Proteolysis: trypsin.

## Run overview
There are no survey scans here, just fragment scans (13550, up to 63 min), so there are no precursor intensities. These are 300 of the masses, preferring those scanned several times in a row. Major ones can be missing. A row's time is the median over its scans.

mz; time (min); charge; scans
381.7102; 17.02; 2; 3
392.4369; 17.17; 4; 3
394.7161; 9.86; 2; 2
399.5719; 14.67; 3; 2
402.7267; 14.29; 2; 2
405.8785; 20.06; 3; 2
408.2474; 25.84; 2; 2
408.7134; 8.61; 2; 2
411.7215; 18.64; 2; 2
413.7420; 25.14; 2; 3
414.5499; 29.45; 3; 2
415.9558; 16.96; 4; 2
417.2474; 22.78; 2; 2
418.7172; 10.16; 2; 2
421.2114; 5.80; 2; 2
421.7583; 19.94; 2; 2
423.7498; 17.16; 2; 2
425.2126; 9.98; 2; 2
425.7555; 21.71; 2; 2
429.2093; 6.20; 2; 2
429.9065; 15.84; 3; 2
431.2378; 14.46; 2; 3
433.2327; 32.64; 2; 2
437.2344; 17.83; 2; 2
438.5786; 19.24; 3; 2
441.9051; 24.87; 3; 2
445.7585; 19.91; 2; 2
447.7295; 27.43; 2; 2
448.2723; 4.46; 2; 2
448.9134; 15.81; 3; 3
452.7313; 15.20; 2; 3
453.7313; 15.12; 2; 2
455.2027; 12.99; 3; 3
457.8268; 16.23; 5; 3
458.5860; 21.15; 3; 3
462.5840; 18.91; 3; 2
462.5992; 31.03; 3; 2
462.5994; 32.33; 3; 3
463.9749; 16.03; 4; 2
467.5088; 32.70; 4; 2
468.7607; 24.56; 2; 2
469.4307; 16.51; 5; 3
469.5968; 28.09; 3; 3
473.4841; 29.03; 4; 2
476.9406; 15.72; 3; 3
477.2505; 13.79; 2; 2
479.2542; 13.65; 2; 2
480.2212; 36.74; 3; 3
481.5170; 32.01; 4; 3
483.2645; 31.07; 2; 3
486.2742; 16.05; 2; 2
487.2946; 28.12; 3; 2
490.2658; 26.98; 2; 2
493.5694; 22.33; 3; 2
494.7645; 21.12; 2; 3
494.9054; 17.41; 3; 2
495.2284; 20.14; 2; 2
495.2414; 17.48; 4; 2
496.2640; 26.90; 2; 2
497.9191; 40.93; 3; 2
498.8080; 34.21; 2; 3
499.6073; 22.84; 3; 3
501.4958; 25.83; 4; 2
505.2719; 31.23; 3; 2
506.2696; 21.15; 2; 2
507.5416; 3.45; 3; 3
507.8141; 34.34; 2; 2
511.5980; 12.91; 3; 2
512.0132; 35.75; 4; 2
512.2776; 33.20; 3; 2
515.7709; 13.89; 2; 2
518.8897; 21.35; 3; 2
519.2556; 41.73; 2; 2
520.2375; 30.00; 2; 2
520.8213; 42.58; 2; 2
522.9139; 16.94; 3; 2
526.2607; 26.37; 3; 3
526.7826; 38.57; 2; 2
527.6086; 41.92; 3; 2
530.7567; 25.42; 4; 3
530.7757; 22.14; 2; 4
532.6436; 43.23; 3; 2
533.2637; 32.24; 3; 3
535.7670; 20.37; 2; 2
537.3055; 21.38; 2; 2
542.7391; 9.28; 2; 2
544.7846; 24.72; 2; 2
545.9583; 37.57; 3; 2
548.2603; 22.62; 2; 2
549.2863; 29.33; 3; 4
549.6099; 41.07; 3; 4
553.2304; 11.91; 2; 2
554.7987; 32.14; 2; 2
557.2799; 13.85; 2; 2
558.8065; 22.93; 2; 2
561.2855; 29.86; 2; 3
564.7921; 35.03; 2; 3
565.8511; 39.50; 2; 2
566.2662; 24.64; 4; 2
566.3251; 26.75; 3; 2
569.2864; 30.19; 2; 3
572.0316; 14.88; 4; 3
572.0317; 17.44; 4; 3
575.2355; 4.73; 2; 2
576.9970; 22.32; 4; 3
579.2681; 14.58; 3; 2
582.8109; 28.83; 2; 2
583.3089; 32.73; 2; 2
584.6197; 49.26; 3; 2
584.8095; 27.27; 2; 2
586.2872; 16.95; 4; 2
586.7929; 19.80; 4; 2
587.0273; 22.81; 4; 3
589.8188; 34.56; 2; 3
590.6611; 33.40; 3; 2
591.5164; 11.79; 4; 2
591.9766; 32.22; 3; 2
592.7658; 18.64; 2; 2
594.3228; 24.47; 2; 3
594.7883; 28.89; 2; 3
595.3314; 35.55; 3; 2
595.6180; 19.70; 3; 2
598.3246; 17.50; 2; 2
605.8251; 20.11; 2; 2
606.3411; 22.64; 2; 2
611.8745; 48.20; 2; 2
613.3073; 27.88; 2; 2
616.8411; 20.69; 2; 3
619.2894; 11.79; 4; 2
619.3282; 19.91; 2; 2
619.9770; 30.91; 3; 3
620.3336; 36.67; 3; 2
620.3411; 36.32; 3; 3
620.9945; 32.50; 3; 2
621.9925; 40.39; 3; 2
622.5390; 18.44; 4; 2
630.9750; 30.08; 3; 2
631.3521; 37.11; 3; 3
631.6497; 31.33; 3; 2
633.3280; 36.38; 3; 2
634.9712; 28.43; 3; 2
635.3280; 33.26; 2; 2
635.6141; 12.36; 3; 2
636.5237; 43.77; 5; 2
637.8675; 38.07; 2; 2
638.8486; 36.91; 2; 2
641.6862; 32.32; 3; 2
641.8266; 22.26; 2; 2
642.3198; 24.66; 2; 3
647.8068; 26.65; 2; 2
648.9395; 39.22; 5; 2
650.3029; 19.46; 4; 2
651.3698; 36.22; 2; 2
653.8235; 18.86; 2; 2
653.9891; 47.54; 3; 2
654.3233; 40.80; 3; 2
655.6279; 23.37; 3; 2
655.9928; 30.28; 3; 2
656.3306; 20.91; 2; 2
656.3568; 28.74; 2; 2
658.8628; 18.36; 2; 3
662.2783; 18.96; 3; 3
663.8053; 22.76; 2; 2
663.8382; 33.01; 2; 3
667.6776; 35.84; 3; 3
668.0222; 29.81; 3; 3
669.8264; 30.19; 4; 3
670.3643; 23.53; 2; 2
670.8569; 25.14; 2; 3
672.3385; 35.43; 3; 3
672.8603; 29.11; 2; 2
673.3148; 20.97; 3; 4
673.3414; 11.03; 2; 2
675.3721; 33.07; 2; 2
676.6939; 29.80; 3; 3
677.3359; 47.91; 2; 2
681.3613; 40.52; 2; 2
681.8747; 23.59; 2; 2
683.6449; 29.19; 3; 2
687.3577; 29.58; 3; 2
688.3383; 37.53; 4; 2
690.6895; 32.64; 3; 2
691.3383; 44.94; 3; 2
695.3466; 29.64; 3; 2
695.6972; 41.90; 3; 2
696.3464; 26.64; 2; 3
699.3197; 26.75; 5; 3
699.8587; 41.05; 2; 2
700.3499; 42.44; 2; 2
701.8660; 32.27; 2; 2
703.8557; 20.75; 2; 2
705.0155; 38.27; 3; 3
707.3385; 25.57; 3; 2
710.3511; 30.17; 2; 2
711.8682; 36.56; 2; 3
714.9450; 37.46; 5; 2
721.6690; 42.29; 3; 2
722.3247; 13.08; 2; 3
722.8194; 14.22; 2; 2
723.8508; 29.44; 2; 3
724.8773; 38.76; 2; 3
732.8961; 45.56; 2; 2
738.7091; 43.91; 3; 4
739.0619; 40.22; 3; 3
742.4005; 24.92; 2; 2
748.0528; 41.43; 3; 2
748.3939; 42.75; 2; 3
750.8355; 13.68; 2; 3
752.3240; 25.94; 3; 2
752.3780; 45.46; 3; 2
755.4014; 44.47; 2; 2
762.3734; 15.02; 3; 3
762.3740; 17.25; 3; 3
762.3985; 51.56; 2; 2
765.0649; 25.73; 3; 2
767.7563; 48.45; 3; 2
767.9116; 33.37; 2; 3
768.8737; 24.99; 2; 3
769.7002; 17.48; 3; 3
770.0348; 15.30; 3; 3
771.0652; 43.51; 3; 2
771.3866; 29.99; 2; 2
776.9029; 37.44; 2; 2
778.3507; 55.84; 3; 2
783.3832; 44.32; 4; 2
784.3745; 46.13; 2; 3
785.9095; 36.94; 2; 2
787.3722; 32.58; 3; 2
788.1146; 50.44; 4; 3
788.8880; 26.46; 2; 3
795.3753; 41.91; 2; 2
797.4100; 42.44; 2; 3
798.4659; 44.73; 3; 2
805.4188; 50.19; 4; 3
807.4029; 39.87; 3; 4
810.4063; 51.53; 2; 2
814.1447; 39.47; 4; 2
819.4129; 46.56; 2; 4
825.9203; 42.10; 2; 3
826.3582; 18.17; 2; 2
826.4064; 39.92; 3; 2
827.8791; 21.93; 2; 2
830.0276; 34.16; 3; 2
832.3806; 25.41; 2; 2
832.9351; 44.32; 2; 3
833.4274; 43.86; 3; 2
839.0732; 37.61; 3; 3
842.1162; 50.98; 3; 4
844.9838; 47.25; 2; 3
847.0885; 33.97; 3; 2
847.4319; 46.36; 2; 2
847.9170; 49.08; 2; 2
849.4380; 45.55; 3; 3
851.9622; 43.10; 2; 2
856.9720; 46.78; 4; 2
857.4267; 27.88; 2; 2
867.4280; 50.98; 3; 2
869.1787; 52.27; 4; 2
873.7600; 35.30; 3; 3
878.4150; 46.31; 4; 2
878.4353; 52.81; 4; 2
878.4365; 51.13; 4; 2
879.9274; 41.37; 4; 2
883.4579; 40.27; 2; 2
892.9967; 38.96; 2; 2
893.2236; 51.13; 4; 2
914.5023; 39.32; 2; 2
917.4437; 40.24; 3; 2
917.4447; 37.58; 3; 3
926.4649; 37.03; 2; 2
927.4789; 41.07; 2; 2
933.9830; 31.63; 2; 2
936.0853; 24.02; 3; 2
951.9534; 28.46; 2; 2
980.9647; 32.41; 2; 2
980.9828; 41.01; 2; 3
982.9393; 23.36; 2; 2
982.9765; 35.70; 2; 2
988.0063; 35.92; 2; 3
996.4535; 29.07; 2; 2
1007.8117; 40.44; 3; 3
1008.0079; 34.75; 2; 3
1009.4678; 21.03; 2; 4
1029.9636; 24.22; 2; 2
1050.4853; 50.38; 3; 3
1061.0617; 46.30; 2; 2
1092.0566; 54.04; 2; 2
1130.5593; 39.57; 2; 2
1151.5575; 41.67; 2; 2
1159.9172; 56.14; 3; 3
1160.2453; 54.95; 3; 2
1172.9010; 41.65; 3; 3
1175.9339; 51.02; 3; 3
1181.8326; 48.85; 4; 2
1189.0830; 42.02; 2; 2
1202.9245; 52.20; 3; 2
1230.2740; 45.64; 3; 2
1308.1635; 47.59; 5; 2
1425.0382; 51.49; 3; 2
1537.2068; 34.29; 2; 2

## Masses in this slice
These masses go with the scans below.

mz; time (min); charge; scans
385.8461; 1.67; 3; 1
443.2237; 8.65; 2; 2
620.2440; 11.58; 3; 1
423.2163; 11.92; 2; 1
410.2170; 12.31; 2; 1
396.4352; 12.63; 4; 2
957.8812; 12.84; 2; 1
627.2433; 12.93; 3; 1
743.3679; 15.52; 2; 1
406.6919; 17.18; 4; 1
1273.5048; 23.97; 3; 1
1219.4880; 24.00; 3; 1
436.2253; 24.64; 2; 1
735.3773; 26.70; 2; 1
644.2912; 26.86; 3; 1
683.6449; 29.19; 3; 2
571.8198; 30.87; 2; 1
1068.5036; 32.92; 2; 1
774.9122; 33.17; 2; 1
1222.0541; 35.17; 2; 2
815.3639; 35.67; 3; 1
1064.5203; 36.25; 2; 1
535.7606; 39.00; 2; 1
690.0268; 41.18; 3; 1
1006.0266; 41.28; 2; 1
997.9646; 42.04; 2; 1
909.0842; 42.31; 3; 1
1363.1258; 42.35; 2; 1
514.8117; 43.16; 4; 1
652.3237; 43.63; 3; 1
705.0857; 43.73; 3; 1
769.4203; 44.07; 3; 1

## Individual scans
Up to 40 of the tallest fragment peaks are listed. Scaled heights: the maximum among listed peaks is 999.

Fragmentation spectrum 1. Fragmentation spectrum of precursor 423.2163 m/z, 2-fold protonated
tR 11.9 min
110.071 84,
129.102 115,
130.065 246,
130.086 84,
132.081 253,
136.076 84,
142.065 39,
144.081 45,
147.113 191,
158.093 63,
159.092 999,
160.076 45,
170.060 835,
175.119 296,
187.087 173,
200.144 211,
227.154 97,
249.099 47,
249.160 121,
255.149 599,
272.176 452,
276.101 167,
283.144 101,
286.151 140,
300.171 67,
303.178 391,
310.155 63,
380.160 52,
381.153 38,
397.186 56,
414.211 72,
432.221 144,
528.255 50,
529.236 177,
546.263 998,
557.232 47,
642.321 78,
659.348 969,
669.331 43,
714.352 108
What each peak is: 158.093 y1-NH3+, 159.092 Imm-W, 175.119 y1+, 272.176 a2+, 286.151 y2-NH3+, 300.171 b2+, 303.178 y2+, 414.211 p-H2O++, 528.255 y5-H2O+, 529.236 y5-NH3+, 546.263 y5+, 642.321 y6-NH3+, 659.348 y6+
Candidate sequences:
1. WIADGQR, probability 75%
2. something else, probability 25%

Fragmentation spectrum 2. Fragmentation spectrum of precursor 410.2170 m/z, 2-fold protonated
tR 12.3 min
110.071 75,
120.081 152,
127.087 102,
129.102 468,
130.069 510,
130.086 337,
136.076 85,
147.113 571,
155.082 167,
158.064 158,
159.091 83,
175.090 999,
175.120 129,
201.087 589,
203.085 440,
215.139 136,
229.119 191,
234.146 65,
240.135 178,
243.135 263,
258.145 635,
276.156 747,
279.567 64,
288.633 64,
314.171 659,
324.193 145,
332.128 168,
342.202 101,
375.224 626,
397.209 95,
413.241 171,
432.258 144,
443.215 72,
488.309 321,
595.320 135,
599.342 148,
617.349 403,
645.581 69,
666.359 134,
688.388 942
What each peak is: 129.102 y1-H2O+, 130.086 y1-NH3+, 147.113 y1+, 175.090 a2+, 201.087 internal-AE, 203.085 b2+, 215.139 internal-EI-CO, 229.119 internal-VE, 243.135 internal-EI, 258.145 y2-H2O+, 276.156 y2+, 314.171 internal-AEI, 324.193 internal-EIV-H2O, 332.128 b3+, 342.202 internal-EIV, 375.224 y3+, 413.241 internal-AEIV, 488.309 y4+, 599.342 y5-H2O+, 617.349 y5+, 688.388 y6+
Candidate sequences:
1. MAEIVEK, probability 99%

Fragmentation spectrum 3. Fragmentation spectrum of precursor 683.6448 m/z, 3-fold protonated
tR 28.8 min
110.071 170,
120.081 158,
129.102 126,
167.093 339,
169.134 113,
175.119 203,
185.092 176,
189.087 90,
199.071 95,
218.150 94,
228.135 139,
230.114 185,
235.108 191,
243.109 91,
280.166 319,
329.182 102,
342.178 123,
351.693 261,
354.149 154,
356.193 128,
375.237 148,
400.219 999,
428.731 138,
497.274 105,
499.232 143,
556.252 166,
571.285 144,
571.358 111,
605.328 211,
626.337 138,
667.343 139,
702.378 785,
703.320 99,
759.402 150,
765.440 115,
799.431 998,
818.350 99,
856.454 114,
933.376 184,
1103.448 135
What each peak is: 110.071 Imm-H, 120.081 Imm-F, 175.119 y1+, 189.087 internal-TS, 351.693 y6++, 375.237 y3+, 400.219 y7++, 499.232 internal-VHFD, 556.252 b4+, 605.328 y5+, 702.378 y6+, 703.320 b5+, 799.431 y7+, 818.350 b6+, 933.376 b7+, 1103.448 b9-H2O+
Candidate sequences:
1. [Carbamidomethyl]-DFVHFDDTSEPPTETVR, probability 30%
2. DFVH[Carbamidomethyl]FDDTSEPPTETVR, probability 30%
3. D[Carbamidomethyl]FVHFDDTSEPPTETVR, probability 15%
4. something else, probability 25%
The site of the modification is ambiguous.

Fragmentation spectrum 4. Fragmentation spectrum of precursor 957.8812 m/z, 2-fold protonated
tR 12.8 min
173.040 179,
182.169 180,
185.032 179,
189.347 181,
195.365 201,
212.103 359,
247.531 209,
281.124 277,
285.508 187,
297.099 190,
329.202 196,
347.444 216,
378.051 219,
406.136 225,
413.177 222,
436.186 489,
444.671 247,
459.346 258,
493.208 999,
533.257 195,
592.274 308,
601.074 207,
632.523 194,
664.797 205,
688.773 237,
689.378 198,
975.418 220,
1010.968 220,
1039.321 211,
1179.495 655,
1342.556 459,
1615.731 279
What each peak is: 212.103 b2+, 281.124 b3-H2O+, 413.177 b4+, 493.208 y3+, 592.274 y4+, 975.418 y8-H2O+, 1179.495 y10+, 1342.556 y11+
Candidate sequences:
1. NPSNC[Carbamidomethyl]YGEESNAVC[Carbamidomethyl]E[Carbamidomethyl]K, probability 35%
2. something else, probability 65%

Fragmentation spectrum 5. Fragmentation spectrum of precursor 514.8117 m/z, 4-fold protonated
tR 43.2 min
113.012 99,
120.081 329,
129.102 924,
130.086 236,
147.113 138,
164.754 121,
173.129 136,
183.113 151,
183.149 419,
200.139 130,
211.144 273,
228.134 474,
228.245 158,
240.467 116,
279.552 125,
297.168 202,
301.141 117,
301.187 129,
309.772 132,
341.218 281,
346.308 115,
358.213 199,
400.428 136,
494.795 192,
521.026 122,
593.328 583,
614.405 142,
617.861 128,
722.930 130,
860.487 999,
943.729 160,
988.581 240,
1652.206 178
What each peak is: 120.081 Imm-F, 129.102 y1-H2O+, 130.086 y1-NH3+, 147.113 y1+, 183.149 internal-PL-CO, 200.139 a2+, 211.144 internal-PL, 228.134 b2+, 297.168 y5++, 341.218 b3+, 358.213 internal-PLF, 494.795 y9++, 593.328 y5+, 617.861 y11++, 722.930 y13++, 860.487 y8+, 988.581 y9+
Candidate sequences:
1. LNLVATPLFVKPGIPYSVK, probability 90%

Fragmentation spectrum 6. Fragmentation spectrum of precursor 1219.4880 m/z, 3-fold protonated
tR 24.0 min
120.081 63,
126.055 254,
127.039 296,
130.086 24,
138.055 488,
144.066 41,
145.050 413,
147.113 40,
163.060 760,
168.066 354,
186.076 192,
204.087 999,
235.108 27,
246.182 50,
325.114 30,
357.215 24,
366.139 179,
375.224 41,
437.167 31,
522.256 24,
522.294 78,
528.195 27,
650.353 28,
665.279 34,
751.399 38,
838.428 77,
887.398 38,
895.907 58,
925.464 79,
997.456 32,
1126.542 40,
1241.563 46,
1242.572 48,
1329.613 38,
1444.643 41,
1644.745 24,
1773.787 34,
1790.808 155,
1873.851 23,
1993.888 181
What each peak is: 120.081 Imm-F, 130.086 y1-NH3+, 138.055 HexNAc fragment oxonium, 144.066 HexNAc fragment oxonium, 147.113 y1+, 168.066 HexNAc-2H2O oxonium, 186.076 HexNAc-H2O oxonium, 204.087 HexNAc oxonium, 235.108 b2+, 246.182 y2+, 357.215 y3-H2O+, 366.139 HexHexNAc oxonium, 375.224 y3+, 437.167 b4+, 522.294 y4+, 528.195 Hex2HexNAc oxonium, 650.353 y5+, 665.279 b6+, 751.399 y6+, 838.428 y7+, 895.907 Y0++, 925.464 y8+, 997.456 Y1++, 1126.542 y10+, 1241.563 y11+, 1242.572 y11+ iso1, 1790.808 Y0+, 1993.888 Y1+
Candidate sequences:
1. FSDSLDSN[Glycan:HexNAc2Hex9]SSTQFEVK isolated at M+1, probability 90%

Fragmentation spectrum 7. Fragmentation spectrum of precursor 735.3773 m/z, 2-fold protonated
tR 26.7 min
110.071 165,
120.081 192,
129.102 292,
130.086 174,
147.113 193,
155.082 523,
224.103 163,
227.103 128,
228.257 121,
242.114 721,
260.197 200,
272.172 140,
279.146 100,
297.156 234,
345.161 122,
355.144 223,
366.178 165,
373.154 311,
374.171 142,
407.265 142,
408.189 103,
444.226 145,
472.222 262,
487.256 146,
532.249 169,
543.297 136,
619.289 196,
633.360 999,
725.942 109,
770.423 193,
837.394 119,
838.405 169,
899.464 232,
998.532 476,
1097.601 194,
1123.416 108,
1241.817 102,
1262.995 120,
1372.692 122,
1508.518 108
What each peak is: 110.071 Imm-H, 120.081 Imm-F, 129.102 y1-H2O+, 130.086 y1-NH3+, 147.113 y1+, 155.082 b2+, 224.103 b3-H2O+, 227.103 internal-PE, 242.114 b3+, 260.197 y2+, 345.161 a4+, 355.144 b4-H2O+, 366.178 internal-VEH, 373.154 b4+, 374.171 internal-PEF, 407.265 y3+, 444.226 a5+, 472.222 b5+, 487.256 internal-PEFL, 532.249 b10++, 633.360 y5+, 770.423 y6+, 837.394 b8+, 899.464 y7+, 998.532 y8+, 1097.601 y9+, 1372.692 y12+
Candidate sequences:
1. PGSMVVEHPEFLK, probability 99%

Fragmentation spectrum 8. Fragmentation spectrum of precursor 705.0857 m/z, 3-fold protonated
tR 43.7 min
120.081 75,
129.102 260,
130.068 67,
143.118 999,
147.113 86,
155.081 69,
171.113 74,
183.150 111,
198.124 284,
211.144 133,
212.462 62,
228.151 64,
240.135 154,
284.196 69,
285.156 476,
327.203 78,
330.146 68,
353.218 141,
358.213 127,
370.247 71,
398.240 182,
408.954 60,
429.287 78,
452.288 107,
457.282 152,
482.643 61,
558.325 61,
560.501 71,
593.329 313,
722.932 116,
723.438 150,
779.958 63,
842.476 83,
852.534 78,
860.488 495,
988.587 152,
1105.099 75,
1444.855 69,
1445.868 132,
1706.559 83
What each peak is: 120.081 Imm-F, 129.102 y1-H2O+, 143.118 a1+, 147.113 y1+, 155.081 internal-PG, 171.113 b1+, 183.150 internal-PL-CO, 211.144 internal-PL, 284.196 internal-LVA, 285.156 b2+, 327.203 internal-NLV, 358.213 internal-PLF, 370.247 a3+, 398.240 b3+, 457.282 internal-PLFV, 593.329 y5+, 722.932 y13++, 723.438 y13++ iso1, 842.476 y8-H2O+, 860.488 y8+, 988.587 y9+, 1444.855 y13+
Candidate sequences:
1. [Carbamidomethyl]-LNLVATPLFVKPGIPYSVK, probability 40%
2. something else, probability 60%

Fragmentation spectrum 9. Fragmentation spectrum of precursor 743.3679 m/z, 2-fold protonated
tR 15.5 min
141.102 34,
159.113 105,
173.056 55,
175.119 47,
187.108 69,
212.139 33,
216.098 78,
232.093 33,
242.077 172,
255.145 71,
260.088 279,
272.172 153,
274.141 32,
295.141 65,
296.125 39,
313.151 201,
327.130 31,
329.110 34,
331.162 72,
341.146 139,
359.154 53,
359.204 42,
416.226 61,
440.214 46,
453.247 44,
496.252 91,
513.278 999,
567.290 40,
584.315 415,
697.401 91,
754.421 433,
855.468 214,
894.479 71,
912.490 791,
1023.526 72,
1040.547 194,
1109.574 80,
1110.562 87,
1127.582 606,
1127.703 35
What each peak is: 159.113 internal-SV-CO, 173.056 b2+, 175.119 y1+, 187.108 internal-SV, 216.098 internal-SQ, 232.093 a3+, 242.077 b3-H2O+, 255.145 y2-NH3+, 260.088 b3+, 272.172 y2+, 274.141 internal-SVS, 313.151 internal-APGS, 331.162 a4+, 341.146 b4-H2O+, 359.154 b4+, 359.204 y3+, 416.226 y4+, 496.252 y5-NH3+, 513.278 y5+, 567.290 y6-NH3+, 584.315 y6+, 697.401 y7+, 754.421 y8+, 855.468 y9+, 894.479 y10-H2O+, 912.490 y10+, 1023.526 y11-NH3+, 1040.547 y11+, 1109.574 y12-H2O+, 1110.562 y12-NH3+, 1127.582 y12+
Candidate sequences:
1. GDSVSQGTGLAPGSPR, probability 99%

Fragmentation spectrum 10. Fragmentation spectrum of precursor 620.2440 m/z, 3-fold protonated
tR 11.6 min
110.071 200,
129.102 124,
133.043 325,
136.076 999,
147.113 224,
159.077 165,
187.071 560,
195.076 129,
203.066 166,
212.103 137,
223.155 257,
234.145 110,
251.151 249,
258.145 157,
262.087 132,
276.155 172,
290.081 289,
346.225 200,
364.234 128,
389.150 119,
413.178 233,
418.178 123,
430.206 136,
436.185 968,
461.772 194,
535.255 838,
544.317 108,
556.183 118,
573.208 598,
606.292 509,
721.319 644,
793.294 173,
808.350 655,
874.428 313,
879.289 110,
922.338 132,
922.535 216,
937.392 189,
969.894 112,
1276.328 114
What each peak is: 129.102 y1-H2O+, 133.043 Imm-C(cam), 136.076 Imm-Y, 147.113 y1+, 159.077 internal-GE-CO, 187.071 internal-GE, 195.076 b2-NH3+, 203.066 internal-SN[Deamidated], 212.103 b2+, 258.145 y2-H2O+, 262.087 internal-C[Carbamidomethyl]E-CO, 276.155 y2+, 290.081 internal-C[Carbamidomethyl]E, 389.150 internal-VC[Carbamidomethyl]E, 413.178 b4+, 418.178 y3-H2O+, 436.185 y3+, 535.255 y4+, 556.183 b5-NH3+, 573.208 b5+, 606.292 y5+, 721.319 y6+, 793.294 b7+, 808.350 y7+, 922.338 b8+, 937.392 y8+
Candidate sequences:
1. NPSNC[Carbamidomethyl]YGEESN[Deamidated]AVC[Carbamidomethyl]EK, probability 98%

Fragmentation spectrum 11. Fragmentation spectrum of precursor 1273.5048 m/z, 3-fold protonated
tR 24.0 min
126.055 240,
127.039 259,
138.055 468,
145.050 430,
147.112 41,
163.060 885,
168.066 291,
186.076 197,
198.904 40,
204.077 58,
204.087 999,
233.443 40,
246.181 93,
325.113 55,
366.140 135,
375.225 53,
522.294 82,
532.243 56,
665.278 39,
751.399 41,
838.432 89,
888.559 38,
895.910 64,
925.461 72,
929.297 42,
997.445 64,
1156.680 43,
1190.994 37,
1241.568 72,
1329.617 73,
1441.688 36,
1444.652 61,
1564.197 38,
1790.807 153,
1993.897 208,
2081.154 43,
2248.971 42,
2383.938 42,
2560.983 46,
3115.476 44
What each peak is: 138.055 HexNAc fragment oxonium, 147.112 y1+, 168.066 HexNAc-2H2O oxonium, 186.076 HexNAc-H2O oxonium, 204.087 HexNAc oxonium, 246.181 y2+, 366.140 HexHexNAc oxonium, 375.225 y3+, 522.294 y4+, 532.243 b5-H2O+, 665.278 b6+, 751.399 y6+, 838.432 y7+, 895.910 Y0++, 925.461 y8+, 997.445 Y1++, 1241.568 y11+, 1441.688 y13+, 1790.807 Y0+, 1993.897 Y1+
Candidate sequences:
1. FSDSLDSN[Glycan:HexNAc2Hex10]SSTQFEVK isolated at M+1, probability 90%

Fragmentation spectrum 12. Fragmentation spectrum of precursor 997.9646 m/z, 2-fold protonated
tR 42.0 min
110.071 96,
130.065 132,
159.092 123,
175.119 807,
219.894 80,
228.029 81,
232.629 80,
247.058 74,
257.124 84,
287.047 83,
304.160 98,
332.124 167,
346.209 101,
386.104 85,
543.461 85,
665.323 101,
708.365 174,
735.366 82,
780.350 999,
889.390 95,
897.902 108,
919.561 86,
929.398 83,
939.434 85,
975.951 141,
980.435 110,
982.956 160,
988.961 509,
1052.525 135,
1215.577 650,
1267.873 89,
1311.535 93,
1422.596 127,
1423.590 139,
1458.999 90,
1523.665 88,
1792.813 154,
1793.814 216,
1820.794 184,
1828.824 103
What each peak is: 159.092 Imm-W, 175.119 y1+, 257.124 internal-QQ, 304.160 y2+, 780.350 b7+, 889.390 y14-NH3++, 897.902 y14++, 939.434 y7+, 988.961 p-H2O++, 1052.525 y8+, 1215.577 y9+, 1422.596 y11-NH3+, 1423.590 y11-NH3+ iso1, 1792.813 a15+, 1793.814 a15+ iso1, 1820.794 b15+
Candidate sequences:
1. LSQQVSDYLSTFNWER, carrying a sodium ion in place of a proton (+21.982 Da) at an undetermined site, probability 40%
2. something else, probability 60%

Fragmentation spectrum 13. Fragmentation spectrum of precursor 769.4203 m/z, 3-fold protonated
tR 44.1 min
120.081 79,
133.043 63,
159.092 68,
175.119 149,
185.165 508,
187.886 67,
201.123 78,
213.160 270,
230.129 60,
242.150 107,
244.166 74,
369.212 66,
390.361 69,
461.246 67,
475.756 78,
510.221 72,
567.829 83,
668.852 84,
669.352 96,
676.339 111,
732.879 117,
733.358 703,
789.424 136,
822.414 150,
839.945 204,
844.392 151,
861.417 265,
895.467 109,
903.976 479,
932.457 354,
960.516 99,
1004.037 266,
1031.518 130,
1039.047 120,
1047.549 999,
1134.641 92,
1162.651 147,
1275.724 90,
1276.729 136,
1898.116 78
What each peak is: -
Candidate sequences: no peptide assigned

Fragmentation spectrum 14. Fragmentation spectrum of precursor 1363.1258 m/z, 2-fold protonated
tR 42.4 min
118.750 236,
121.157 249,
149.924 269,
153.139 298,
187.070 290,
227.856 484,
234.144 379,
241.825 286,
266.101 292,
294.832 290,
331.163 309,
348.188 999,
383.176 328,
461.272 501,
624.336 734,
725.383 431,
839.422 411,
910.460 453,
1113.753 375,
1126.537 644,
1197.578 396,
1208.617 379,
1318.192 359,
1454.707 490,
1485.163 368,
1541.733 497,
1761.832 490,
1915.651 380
What each peak is: 187.070 internal-EG, 234.144 y2+, 331.163 y3-NH3+, 348.188 y3+, 461.272 y4+, 624.336 y5+, 725.383 y6+, 839.422 y7+, 910.460 y8+, 1126.537 y10+, 1197.578 y11+, 1454.707 y14+, 1541.733 y15+, 1761.832 y17+
Candidate sequences:
1. GGVEGSFGSWGYSGSLASEANTYLNSK, probability 90%

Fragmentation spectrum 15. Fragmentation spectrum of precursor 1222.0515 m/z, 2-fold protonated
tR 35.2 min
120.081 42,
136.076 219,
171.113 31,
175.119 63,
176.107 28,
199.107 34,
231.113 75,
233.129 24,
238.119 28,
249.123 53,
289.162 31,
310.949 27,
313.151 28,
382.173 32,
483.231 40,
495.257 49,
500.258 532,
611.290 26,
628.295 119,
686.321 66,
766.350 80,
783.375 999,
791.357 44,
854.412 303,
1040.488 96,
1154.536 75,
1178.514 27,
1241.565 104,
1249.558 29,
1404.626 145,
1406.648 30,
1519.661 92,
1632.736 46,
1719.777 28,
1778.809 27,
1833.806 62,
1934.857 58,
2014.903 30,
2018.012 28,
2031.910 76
What each peak is: 120.081 Imm-F, 136.076 Imm-Y, 171.113 internal-PT-CO, 175.119 y1+, 199.107 internal-PT, 231.113 b2-H2O+, 249.123 b2+, 289.162 y2+, 313.151 internal-PTGG, 483.231 y4-NH3+, 500.258 y4+, 611.290 y5-H2O+, 686.321 y6+, 766.350 y7-NH3+, 783.375 y7+, 854.412 y8+, 1040.488 y9+, 1154.536 y10+, 1241.565 y11+, 1404.626 y12+, 1519.661 y13+, 1632.736 y14+, 1719.777 y15+, 1833.806 y17+, 1934.857 y18+, 2014.903 y19-NH3+, 2031.910 y19+
Candidate sequences:
1. FTYPTGGSLDYSNWAPGEPNNR, probability 99%

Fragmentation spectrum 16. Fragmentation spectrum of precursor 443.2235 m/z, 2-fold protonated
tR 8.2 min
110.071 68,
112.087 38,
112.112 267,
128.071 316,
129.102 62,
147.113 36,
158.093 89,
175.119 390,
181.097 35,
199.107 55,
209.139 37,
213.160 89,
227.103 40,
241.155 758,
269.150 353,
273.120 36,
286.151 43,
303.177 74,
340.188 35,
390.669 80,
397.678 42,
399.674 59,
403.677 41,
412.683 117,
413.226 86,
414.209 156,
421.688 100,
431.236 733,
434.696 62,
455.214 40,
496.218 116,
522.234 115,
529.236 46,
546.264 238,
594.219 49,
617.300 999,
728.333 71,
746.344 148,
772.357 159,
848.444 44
What each peak is: 112.087 Imm-R-NH3, 112.112 a1+, 158.093 y1-NH3+, 175.119 y1+, 241.155 a2+, 269.150 b2+, 286.151 y3-NH3+, 303.177 y3+, 340.188 b3+, 413.226 y4-H2O+, 414.209 y4-NH3+, 431.236 y4+, 455.214 b4+, 529.236 y5-NH3+, 546.264 y5+, 617.300 y6+, 728.333 y7-H2O+, 746.344 y7+
Candidate sequences:
1. [Delta:H(2)C(2)]-IEADQGAR, probability 85%
2. something else, probability 15%

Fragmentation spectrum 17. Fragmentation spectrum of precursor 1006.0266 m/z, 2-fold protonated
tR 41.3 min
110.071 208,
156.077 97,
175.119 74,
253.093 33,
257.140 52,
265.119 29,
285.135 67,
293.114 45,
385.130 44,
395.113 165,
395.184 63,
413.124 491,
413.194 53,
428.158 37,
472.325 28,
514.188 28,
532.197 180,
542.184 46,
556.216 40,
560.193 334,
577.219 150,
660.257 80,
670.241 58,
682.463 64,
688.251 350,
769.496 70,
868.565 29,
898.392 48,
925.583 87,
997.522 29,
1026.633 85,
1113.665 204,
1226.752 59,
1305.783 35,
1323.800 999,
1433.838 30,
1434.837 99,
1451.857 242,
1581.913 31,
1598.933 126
What each peak is: 110.071 Imm-H, 175.119 y1+, 253.093 internal-DH, 257.140 internal-HF-CO, 285.135 internal-HF, 385.130 a3+, 395.113 b3-H2O+, 413.124 b3+, 413.194 internal-HFQ, 472.325 y4+, 532.197 a4+, 542.184 b4-H2O+, 560.193 b4+, 660.257 a5+, 670.241 b5-H2O+, 682.463 y6+, 688.251 b5+, 769.496 y7+, 868.565 y8+, 898.392 b7+, 925.583 y9+, 997.522 p-NH3++, 1026.633 y10+, 1113.665 y11+, 1226.752 y12+, 1305.783 y13-H2O+, 1323.800 y13+, 1433.838 y14-H2O+, 1434.837 y14-NH3+, 1451.857 y14+, 1581.913 y15-NH3+, 1598.933 y15+
Candidate sequences:
1. C[Carbamidomethyl]DHFQPISTGVSPLALIR, probability 99%

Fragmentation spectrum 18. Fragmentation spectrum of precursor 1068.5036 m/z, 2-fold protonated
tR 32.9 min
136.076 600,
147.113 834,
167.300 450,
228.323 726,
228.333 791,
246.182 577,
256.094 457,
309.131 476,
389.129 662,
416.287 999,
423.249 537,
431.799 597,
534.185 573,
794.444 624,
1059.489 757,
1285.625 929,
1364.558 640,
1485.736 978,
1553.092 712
What each peak is: 136.076 Imm-Y, 147.113 y1+, 246.182 y2+, 389.129 internal-DDGT, 416.287 y4+, 534.185 b5-H2O+, 1059.489 p-H2O++, 1285.625 y12+, 1364.558 b13+, 1485.736 y14+
Candidate sequences:
1. YDDGTVSITSTSDLQDGLVK with a sodium ion in place of a proton (+21.982 Da) (unlocalised), probability 40%
2. something else, probability 60%

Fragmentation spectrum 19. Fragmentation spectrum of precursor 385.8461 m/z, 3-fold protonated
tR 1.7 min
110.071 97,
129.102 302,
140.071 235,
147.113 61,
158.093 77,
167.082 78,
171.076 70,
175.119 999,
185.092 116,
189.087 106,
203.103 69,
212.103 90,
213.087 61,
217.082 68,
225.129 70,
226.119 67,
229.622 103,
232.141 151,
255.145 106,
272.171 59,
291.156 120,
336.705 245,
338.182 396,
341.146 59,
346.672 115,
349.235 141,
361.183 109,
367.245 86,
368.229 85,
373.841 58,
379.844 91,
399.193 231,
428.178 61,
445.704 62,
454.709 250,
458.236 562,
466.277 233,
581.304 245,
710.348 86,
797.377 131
What each peak is: 158.093 y1-NH3+, 175.119 y1+, 189.087 internal-ES-CO, 212.103 b2-H2O+, 213.087 b2-NH3+, 217.082 internal-ES, 225.129 y3-NH3++, 291.156 y4++, 338.182 y2+, 341.146 b3-H2O+, 346.672 y5-H2O++, 379.844 p-H2O+++, 399.193 y6++, 428.178 b4-H2O+, 454.709 y7-H2O++, 466.277 y3+, 581.304 y4+, 710.348 y5+, 797.377 y6+
Candidate sequences:
1. QTESEDKYR, probability 99%

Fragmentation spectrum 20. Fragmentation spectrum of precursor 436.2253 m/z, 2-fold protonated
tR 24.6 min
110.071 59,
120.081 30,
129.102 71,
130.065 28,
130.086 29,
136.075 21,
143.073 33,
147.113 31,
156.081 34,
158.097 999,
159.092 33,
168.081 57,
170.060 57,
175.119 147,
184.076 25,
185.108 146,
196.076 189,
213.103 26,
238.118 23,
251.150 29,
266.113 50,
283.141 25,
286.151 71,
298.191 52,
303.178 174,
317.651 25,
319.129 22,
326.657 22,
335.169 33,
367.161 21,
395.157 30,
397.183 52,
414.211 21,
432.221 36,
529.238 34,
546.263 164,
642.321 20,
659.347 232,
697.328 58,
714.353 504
What each peak is: 159.092 Imm-W, 175.119 y1+, 185.108 a1+, 213.103 b1+, 238.118 y4++, 286.151 y2-NH3+, 298.191 a2+, 303.178 y2+, 529.238 y5-NH3+, 546.263 y5+, 642.321 y6-NH3+, 659.347 y6+, 697.328 b6+
Candidate sequences:
1. [Delta:H(2)C(2)]-WIADGQR, probability 85%
2. something else, probability 15%

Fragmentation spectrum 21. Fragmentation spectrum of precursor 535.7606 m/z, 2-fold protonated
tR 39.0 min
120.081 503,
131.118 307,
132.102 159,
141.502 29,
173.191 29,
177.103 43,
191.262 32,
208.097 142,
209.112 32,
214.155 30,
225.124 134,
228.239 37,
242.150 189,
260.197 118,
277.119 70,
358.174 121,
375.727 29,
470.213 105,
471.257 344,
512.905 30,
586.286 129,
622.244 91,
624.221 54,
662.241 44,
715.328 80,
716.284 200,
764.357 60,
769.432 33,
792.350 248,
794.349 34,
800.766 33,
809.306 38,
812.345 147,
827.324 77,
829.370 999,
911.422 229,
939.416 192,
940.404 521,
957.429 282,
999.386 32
What each peak is: 120.081 Imm-F, 132.102 y1+, 214.155 a2+, 225.124 b2-NH3+, 242.150 b2+, 586.286 y5+, 622.244 b5+, 715.328 y6+, 764.357 a7+, 792.350 b7+, 812.345 y7-NH3+, 829.370 y7+, 911.422 a8+, 939.416 b8+, 940.404 y8-NH3+, 957.429 y8+
Candidate sequences:
1. LQNEDLGFL with a sodium ion in place of a proton (+21.982 Da); the site is not settled, probability 90%

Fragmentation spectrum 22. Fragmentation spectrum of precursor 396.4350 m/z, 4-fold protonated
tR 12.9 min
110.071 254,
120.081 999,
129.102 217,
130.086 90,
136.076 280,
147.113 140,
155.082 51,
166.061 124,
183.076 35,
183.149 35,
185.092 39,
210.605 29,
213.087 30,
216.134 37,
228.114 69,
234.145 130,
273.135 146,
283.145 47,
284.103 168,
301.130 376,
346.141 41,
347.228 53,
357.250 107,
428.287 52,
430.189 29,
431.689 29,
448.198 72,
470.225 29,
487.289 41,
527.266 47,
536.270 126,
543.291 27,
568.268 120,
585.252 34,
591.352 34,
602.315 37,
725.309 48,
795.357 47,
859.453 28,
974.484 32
What each peak is: 110.071 Imm-H, 120.081 Imm-F, 129.102 y1-H2O+, 130.086 y1-NH3+, 136.076 Imm-Y, 147.113 y1+, 185.092 internal-PD-CO, 213.087 internal-PD, 216.134 y2-H2O+, 234.145 y2+, 273.135 internal-YH-CO, 283.145 a2+, 301.130 internal-YH, 347.228 y3+, 430.189 b3-H2O+, 448.198 b3+, 470.225 internal-PDKE, 487.289 y5-CH4SO+, 536.270 y10-CH4SO++, 568.268 y10++, 585.252 internal-PDKED, 602.315 y6-CH4SO+, 795.357 y7+, 859.453 y8-CH4SO+, 974.484 y9-CH4SO+
Candidate sequences:
1. FYHPDKEDGM[Oxidation]LSK, probability 90%

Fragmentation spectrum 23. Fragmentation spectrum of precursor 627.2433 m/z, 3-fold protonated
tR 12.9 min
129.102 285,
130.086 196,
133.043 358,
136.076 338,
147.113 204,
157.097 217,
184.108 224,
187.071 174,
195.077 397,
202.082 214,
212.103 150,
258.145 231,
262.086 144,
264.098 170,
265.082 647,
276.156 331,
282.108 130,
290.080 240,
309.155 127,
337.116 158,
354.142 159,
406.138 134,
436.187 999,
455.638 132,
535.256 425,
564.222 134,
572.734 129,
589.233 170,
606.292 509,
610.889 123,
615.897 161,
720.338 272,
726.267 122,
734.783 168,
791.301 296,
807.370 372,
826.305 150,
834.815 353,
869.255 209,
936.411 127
Relative to scan 10, the neutral mass is about 21.00 Da heavier. Shared peaks include that scan's b2+, y1+, y2+, y3+, y4+ and y5+.
What each peak is: 129.102 y1-H2O+, 130.086 y1-NH3+, 133.043 Imm-C(cam), 136.076 Imm-Y, 147.113 y1+, 184.108 a2+, 195.077 b2-NH3+, 202.082 internal-SN, 212.103 b2+, 258.145 y2-H2O+, 262.086 internal-C[Carbamidomethyl]E-CO, 276.156 y2+, 282.108 b3-NH3+, 290.080 internal-C[Carbamidomethyl]E, 436.187 y3+, 535.256 y4+, 564.222 y10-NH3++, 572.734 y10++, 589.233 y15+++, 606.292 y5+, 720.338 y6+, 791.301 y13++, 807.370 y7+, 826.305 y14-NH3++, 834.815 y14++, 936.411 y8+
Candidate sequences:
1. NPSNC[Carbamidomethyl]YGEESNAVC[Carbamidomethyl]EK, carrying a sodium ion in place of a proton (+21.982 Da) at an undetermined site, probability 90%

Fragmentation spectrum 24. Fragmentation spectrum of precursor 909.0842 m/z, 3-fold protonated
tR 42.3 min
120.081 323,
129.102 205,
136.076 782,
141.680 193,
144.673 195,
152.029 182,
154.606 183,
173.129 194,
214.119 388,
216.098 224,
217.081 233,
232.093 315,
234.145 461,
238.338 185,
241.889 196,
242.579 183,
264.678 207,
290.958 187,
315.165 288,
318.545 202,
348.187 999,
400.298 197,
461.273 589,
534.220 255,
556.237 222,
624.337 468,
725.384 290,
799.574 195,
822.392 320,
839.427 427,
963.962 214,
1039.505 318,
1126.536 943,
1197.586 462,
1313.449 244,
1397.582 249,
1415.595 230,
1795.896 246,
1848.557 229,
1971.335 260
The same neutral mass as scan 14, at another charge and at about the same time. Shared peaks include scan 14's y2+, y3+, y4+, y5+, y6+, y7+, y10+ and y11+.
What each peak is: 120.081 Imm-F, 129.102 y1-H2O+, 136.076 Imm-Y, 214.119 b3+, 216.098 internal-NT, 217.081 internal-SE, 232.093 internal-SGS, 234.145 y2+, 315.165 internal-LNS, 348.187 y3+, 461.273 y4+, 624.337 y5+, 725.384 y6+, 839.427 y7+, 1039.505 y9+, 1126.536 y10+, 1197.586 y11+, 1397.582 b15-H2O+, 1415.595 b15+
Candidate sequences:
1. GGVEGSFGSWGYSGSLASEANTYLNSK, probability 90%

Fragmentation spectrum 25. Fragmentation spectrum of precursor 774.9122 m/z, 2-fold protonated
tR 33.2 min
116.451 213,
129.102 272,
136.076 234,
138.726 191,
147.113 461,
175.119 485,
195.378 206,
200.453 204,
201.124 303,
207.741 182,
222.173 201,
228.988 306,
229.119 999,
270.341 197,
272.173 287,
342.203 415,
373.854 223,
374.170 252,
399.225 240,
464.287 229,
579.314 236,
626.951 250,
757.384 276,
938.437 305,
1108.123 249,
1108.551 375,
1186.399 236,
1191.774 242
What each peak is: 129.102 y1-H2O+, 147.113 y1+, 201.124 a2+, 229.119 b2+, 342.203 b3+, 464.287 y4+, 579.314 y5+, 938.437 y8+, 1108.551 y10+
Candidate sequences:
1. VEIVAVTEEN[Deamidated]AFVK, probability 98%

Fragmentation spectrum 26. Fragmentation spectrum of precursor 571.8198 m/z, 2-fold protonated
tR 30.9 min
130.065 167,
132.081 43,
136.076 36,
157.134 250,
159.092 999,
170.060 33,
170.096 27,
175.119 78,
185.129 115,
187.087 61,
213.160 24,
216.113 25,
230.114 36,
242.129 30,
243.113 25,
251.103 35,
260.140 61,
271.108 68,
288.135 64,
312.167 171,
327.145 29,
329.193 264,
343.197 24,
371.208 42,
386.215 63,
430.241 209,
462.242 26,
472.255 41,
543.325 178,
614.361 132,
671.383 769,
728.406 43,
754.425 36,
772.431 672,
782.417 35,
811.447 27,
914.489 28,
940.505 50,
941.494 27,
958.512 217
What each peak is: 157.134 a2+, 159.092 Imm-W, 175.119 y1+, 185.129 b2+, 230.114 internal-TGA, 260.140 internal-WT-CO, 288.135 internal-WT, 312.167 y3-NH3+, 329.193 y3+, 343.197 internal-TGAL, 371.208 b3+, 430.241 y4+, 472.255 b4+, 543.325 y5+, 614.361 y6+, 671.383 y7+, 754.425 y8-H2O+, 772.431 y8+, 940.505 y9-H2O+, 958.512 y9+
Candidate sequences:
1. ALWTGALTPGR, probability 99%

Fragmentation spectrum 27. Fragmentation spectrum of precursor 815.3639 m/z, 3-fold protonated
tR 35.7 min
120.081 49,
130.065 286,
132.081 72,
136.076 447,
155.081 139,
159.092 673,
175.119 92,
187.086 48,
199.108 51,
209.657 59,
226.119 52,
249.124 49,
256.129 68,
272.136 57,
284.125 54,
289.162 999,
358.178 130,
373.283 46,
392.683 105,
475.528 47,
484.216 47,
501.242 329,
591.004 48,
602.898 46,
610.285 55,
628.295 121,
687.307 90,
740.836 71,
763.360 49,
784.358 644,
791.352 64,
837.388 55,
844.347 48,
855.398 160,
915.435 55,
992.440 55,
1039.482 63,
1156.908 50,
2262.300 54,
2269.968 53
Compared with scan 15, this peptide measures about 0.98 Da heavier. Shared peaks include scan 15's b2+, y1+ and y2+. Shifted by that mass: scan 15's y4+ to 501.242, y6+ to 687.307, y7+ to 784.358, y8+ to 855.398.
What each peak is: 120.081 Imm-F, 136.076 Imm-Y, 155.081 internal-PG, 159.092 Imm-W, 175.119 y1+, 199.108 internal-PT, 226.119 internal-APG, 249.124 b2+, 256.129 internal-PTG, 272.136 y2-NH3+, 284.125 internal-PGE, 289.162 y2+, 392.683 y7++, 484.216 y4-NH3+, 501.242 y4+, 610.285 b5+, 687.307 y6+, 784.358 y7+, 837.388 y8-H2O+, 855.398 y8+, 1039.482 b10+, 2269.968 b21+
Candidate sequences:
1. FTYPTGGSLDYSNWAPGEPN[Deamidated]NR, probability 90%

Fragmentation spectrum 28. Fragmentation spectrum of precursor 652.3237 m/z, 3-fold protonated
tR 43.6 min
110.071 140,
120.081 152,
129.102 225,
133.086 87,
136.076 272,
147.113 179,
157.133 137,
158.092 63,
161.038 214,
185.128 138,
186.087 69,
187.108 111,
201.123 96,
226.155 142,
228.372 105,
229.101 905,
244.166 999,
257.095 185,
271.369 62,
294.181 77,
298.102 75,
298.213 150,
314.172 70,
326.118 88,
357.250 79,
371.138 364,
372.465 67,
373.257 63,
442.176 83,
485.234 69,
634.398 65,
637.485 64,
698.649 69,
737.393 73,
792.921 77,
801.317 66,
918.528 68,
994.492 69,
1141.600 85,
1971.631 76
What each peak is: -
Candidate sequences: no reliable match

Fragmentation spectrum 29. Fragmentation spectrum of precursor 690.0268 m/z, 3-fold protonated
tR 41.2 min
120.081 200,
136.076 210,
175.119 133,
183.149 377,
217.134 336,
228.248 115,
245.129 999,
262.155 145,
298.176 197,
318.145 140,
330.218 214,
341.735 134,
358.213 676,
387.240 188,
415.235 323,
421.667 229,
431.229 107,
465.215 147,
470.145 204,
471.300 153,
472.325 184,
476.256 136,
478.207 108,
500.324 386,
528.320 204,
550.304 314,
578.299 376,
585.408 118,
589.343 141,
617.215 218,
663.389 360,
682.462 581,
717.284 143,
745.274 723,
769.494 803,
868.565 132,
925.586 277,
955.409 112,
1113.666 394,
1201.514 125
What each peak is: 120.081 Imm-F, 175.119 y1+, 298.176 internal-PIS, 341.735 y6++, 421.667 b6++, 470.145 b3+, 472.325 y4+, 478.207 b7++, 585.408 y5+, 617.215 b4+, 682.462 y6+, 717.284 a5+, 745.274 b5+, 769.494 y7+, 868.565 y8+, 925.586 y9+, 955.409 b7+, 1113.666 y11+
Candidate sequences:
1. C[Carbamidomethyl]DH[Carbamidomethyl]FQPISTGVSPLALIR, probability 40%
2. C[Carbamidomethyl]D[Carbamidomethyl]HFQPISTGVSPLALIR, probability 20%
3. [Carbamidomethyl]-C[Carbamidomethyl]DHFQPISTGVSPLALIR, probability 15%
4. something else, probability 25%
The site of the modification is ambiguous.

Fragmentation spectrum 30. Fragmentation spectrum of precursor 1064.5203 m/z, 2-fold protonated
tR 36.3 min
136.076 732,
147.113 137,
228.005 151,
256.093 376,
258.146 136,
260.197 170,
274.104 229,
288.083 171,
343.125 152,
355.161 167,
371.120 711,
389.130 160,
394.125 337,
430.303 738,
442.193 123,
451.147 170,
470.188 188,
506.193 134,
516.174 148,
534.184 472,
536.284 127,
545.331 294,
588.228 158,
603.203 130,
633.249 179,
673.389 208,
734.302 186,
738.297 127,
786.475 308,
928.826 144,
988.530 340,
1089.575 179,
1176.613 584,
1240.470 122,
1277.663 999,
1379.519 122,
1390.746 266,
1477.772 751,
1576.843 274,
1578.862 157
What each peak is: -
Candidate sequences: unknown

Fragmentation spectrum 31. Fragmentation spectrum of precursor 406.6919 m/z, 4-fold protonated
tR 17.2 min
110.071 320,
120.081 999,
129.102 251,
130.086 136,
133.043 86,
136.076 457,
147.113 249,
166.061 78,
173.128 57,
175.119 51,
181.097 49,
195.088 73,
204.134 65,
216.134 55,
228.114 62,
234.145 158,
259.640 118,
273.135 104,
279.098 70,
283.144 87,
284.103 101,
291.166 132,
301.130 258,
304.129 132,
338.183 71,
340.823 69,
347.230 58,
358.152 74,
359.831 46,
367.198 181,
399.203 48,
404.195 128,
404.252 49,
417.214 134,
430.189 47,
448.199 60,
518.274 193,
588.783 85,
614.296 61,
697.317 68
What each peak is: 110.071 Imm-H, 120.081 Imm-F, 129.102 y1-H2O+, 130.086 y1-NH3+, 136.076 Imm-Y, 147.113 y1+, 216.134 y2-H2O+, 234.145 y2+, 259.640 y5-NH3++, 273.135 internal-YH-CO, 283.144 a2+, 301.130 internal-YH, 347.230 y3+, 430.189 b3-H2O+, 448.199 b3+, 588.783 y10++
Candidate sequences:
1. FYHPD[Carbamidomethyl]KEDGMLSK, probability 10%
2. FYHPDKED[Carbamidomethyl]GMLSK, probability 10%
3. FYHPDK[Carbamidomethyl]EDGMLSK, probability 10%
4. FYHPDKE[Carbamidomethyl]DGMLSK, probability 5%
5. something else, probability 65%
The site of the modification is ambiguous.

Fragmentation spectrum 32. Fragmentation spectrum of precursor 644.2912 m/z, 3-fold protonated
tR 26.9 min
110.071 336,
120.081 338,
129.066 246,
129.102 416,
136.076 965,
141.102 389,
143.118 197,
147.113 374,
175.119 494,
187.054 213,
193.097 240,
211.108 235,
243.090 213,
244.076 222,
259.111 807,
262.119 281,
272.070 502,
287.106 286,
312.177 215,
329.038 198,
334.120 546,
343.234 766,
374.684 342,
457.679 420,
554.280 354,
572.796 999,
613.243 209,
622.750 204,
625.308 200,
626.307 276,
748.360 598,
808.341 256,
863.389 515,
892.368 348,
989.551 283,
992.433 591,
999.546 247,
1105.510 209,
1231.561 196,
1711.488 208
What each peak is: 110.071 Imm-H, 120.081 Imm-F, 136.076 Imm-Y, 175.119 y1+, 272.070 b2-NH3+, 312.177 y2+, 374.684 y6++, 554.280 y4+, 748.360 y6+, 808.341 b6-H2O+, 863.389 y7+, 992.433 y8+, 1105.510 y9+
Candidate sequences:
1. QC[Carbamidomethyl]IFNYLEN[Deamidated]GHNQHR, probability 99%

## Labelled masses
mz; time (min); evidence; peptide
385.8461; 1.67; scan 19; QTESEDKYR
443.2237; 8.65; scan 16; [Delta:H(2)C(2)]-IEADQGAR
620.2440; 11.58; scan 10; NPSNC[Carbamidomethyl]YGEESN[Deamidated]AVC[Carbamidomethyl]EK
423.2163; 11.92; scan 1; WIADGQR (uncertain)
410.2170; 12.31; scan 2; MAEIVEK
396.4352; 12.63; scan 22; FYHPDKEDGM[Oxidation]LSK
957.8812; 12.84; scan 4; NPSNC[Carbamidomethyl]YGEESNAVC[Carbamidomethyl]E[Carbamidomethyl]K (only a guess)
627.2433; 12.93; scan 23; NPSNC[Carbamidomethyl]YGEESNAVC[Carbamidomethyl]EK with a sodium ion in place of a proton (+21.982 Da); the site is not settled
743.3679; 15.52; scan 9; GDSVSQGTGLAPGSPR
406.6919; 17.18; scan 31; FYHPD[Carbamidomethyl]KEDGMLSK (only a guess)
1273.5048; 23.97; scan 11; FSDSLDSN[Glycan:HexNAc2Hex10]SSTQFEVK isolated at M+1
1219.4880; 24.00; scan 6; FSDSLDSN[Glycan:HexNAc2Hex9]SSTQFEVK isolated at M+1
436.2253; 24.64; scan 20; [Delta:H(2)C(2)]-WIADGQR
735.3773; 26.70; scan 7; PGSMVVEHPEFLK
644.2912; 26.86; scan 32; QC[Carbamidomethyl]IFNYLEN[Deamidated]GHNQHR
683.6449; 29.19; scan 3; [Carbamidomethyl]-DFVHFDDTSEPPTETVR (only a guess)
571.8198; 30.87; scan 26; ALWTGALTPGR
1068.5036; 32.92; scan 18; YDDGTVSITSTSDLQDGLVK with a sodium ion in place of a proton (+21.982 Da); the site is not settled (only a guess)
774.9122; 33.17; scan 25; VEIVAVTEEN[Deamidated]AFVK
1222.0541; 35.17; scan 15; FTYPTGGSLDYSNWAPGEPNNR
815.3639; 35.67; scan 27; FTYPTGGSLDYSNWAPGEPN[Deamidated]NR
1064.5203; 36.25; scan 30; not assigned
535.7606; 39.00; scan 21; LQNEDLGFL with a sodium ion in place of a proton (+21.982 Da) (unlocalised)
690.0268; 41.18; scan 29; C[Carbamidomethyl]DH[Carbamidomethyl]FQPISTGVSPLALIR (only a guess)
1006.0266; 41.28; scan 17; C[Carbamidomethyl]DHFQPISTGVSPLALIR
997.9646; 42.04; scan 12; LSQQVSDYLSTFNWER with a sodium ion in place of a proton (+21.982 Da); the site is not settled (only a guess)
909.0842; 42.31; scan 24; GGVEGSFGSWGYSGSLASEANTYLNSK
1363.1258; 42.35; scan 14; GGVEGSFGSWGYSGSLASEANTYLNSK
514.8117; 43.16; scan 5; LNLVATPLFVKPGIPYSVK
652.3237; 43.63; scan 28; not assigned
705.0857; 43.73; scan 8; [Carbamidomethyl]-LNLVATPLFVKPGIPYSVK (only a guess)
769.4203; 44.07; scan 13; not assigned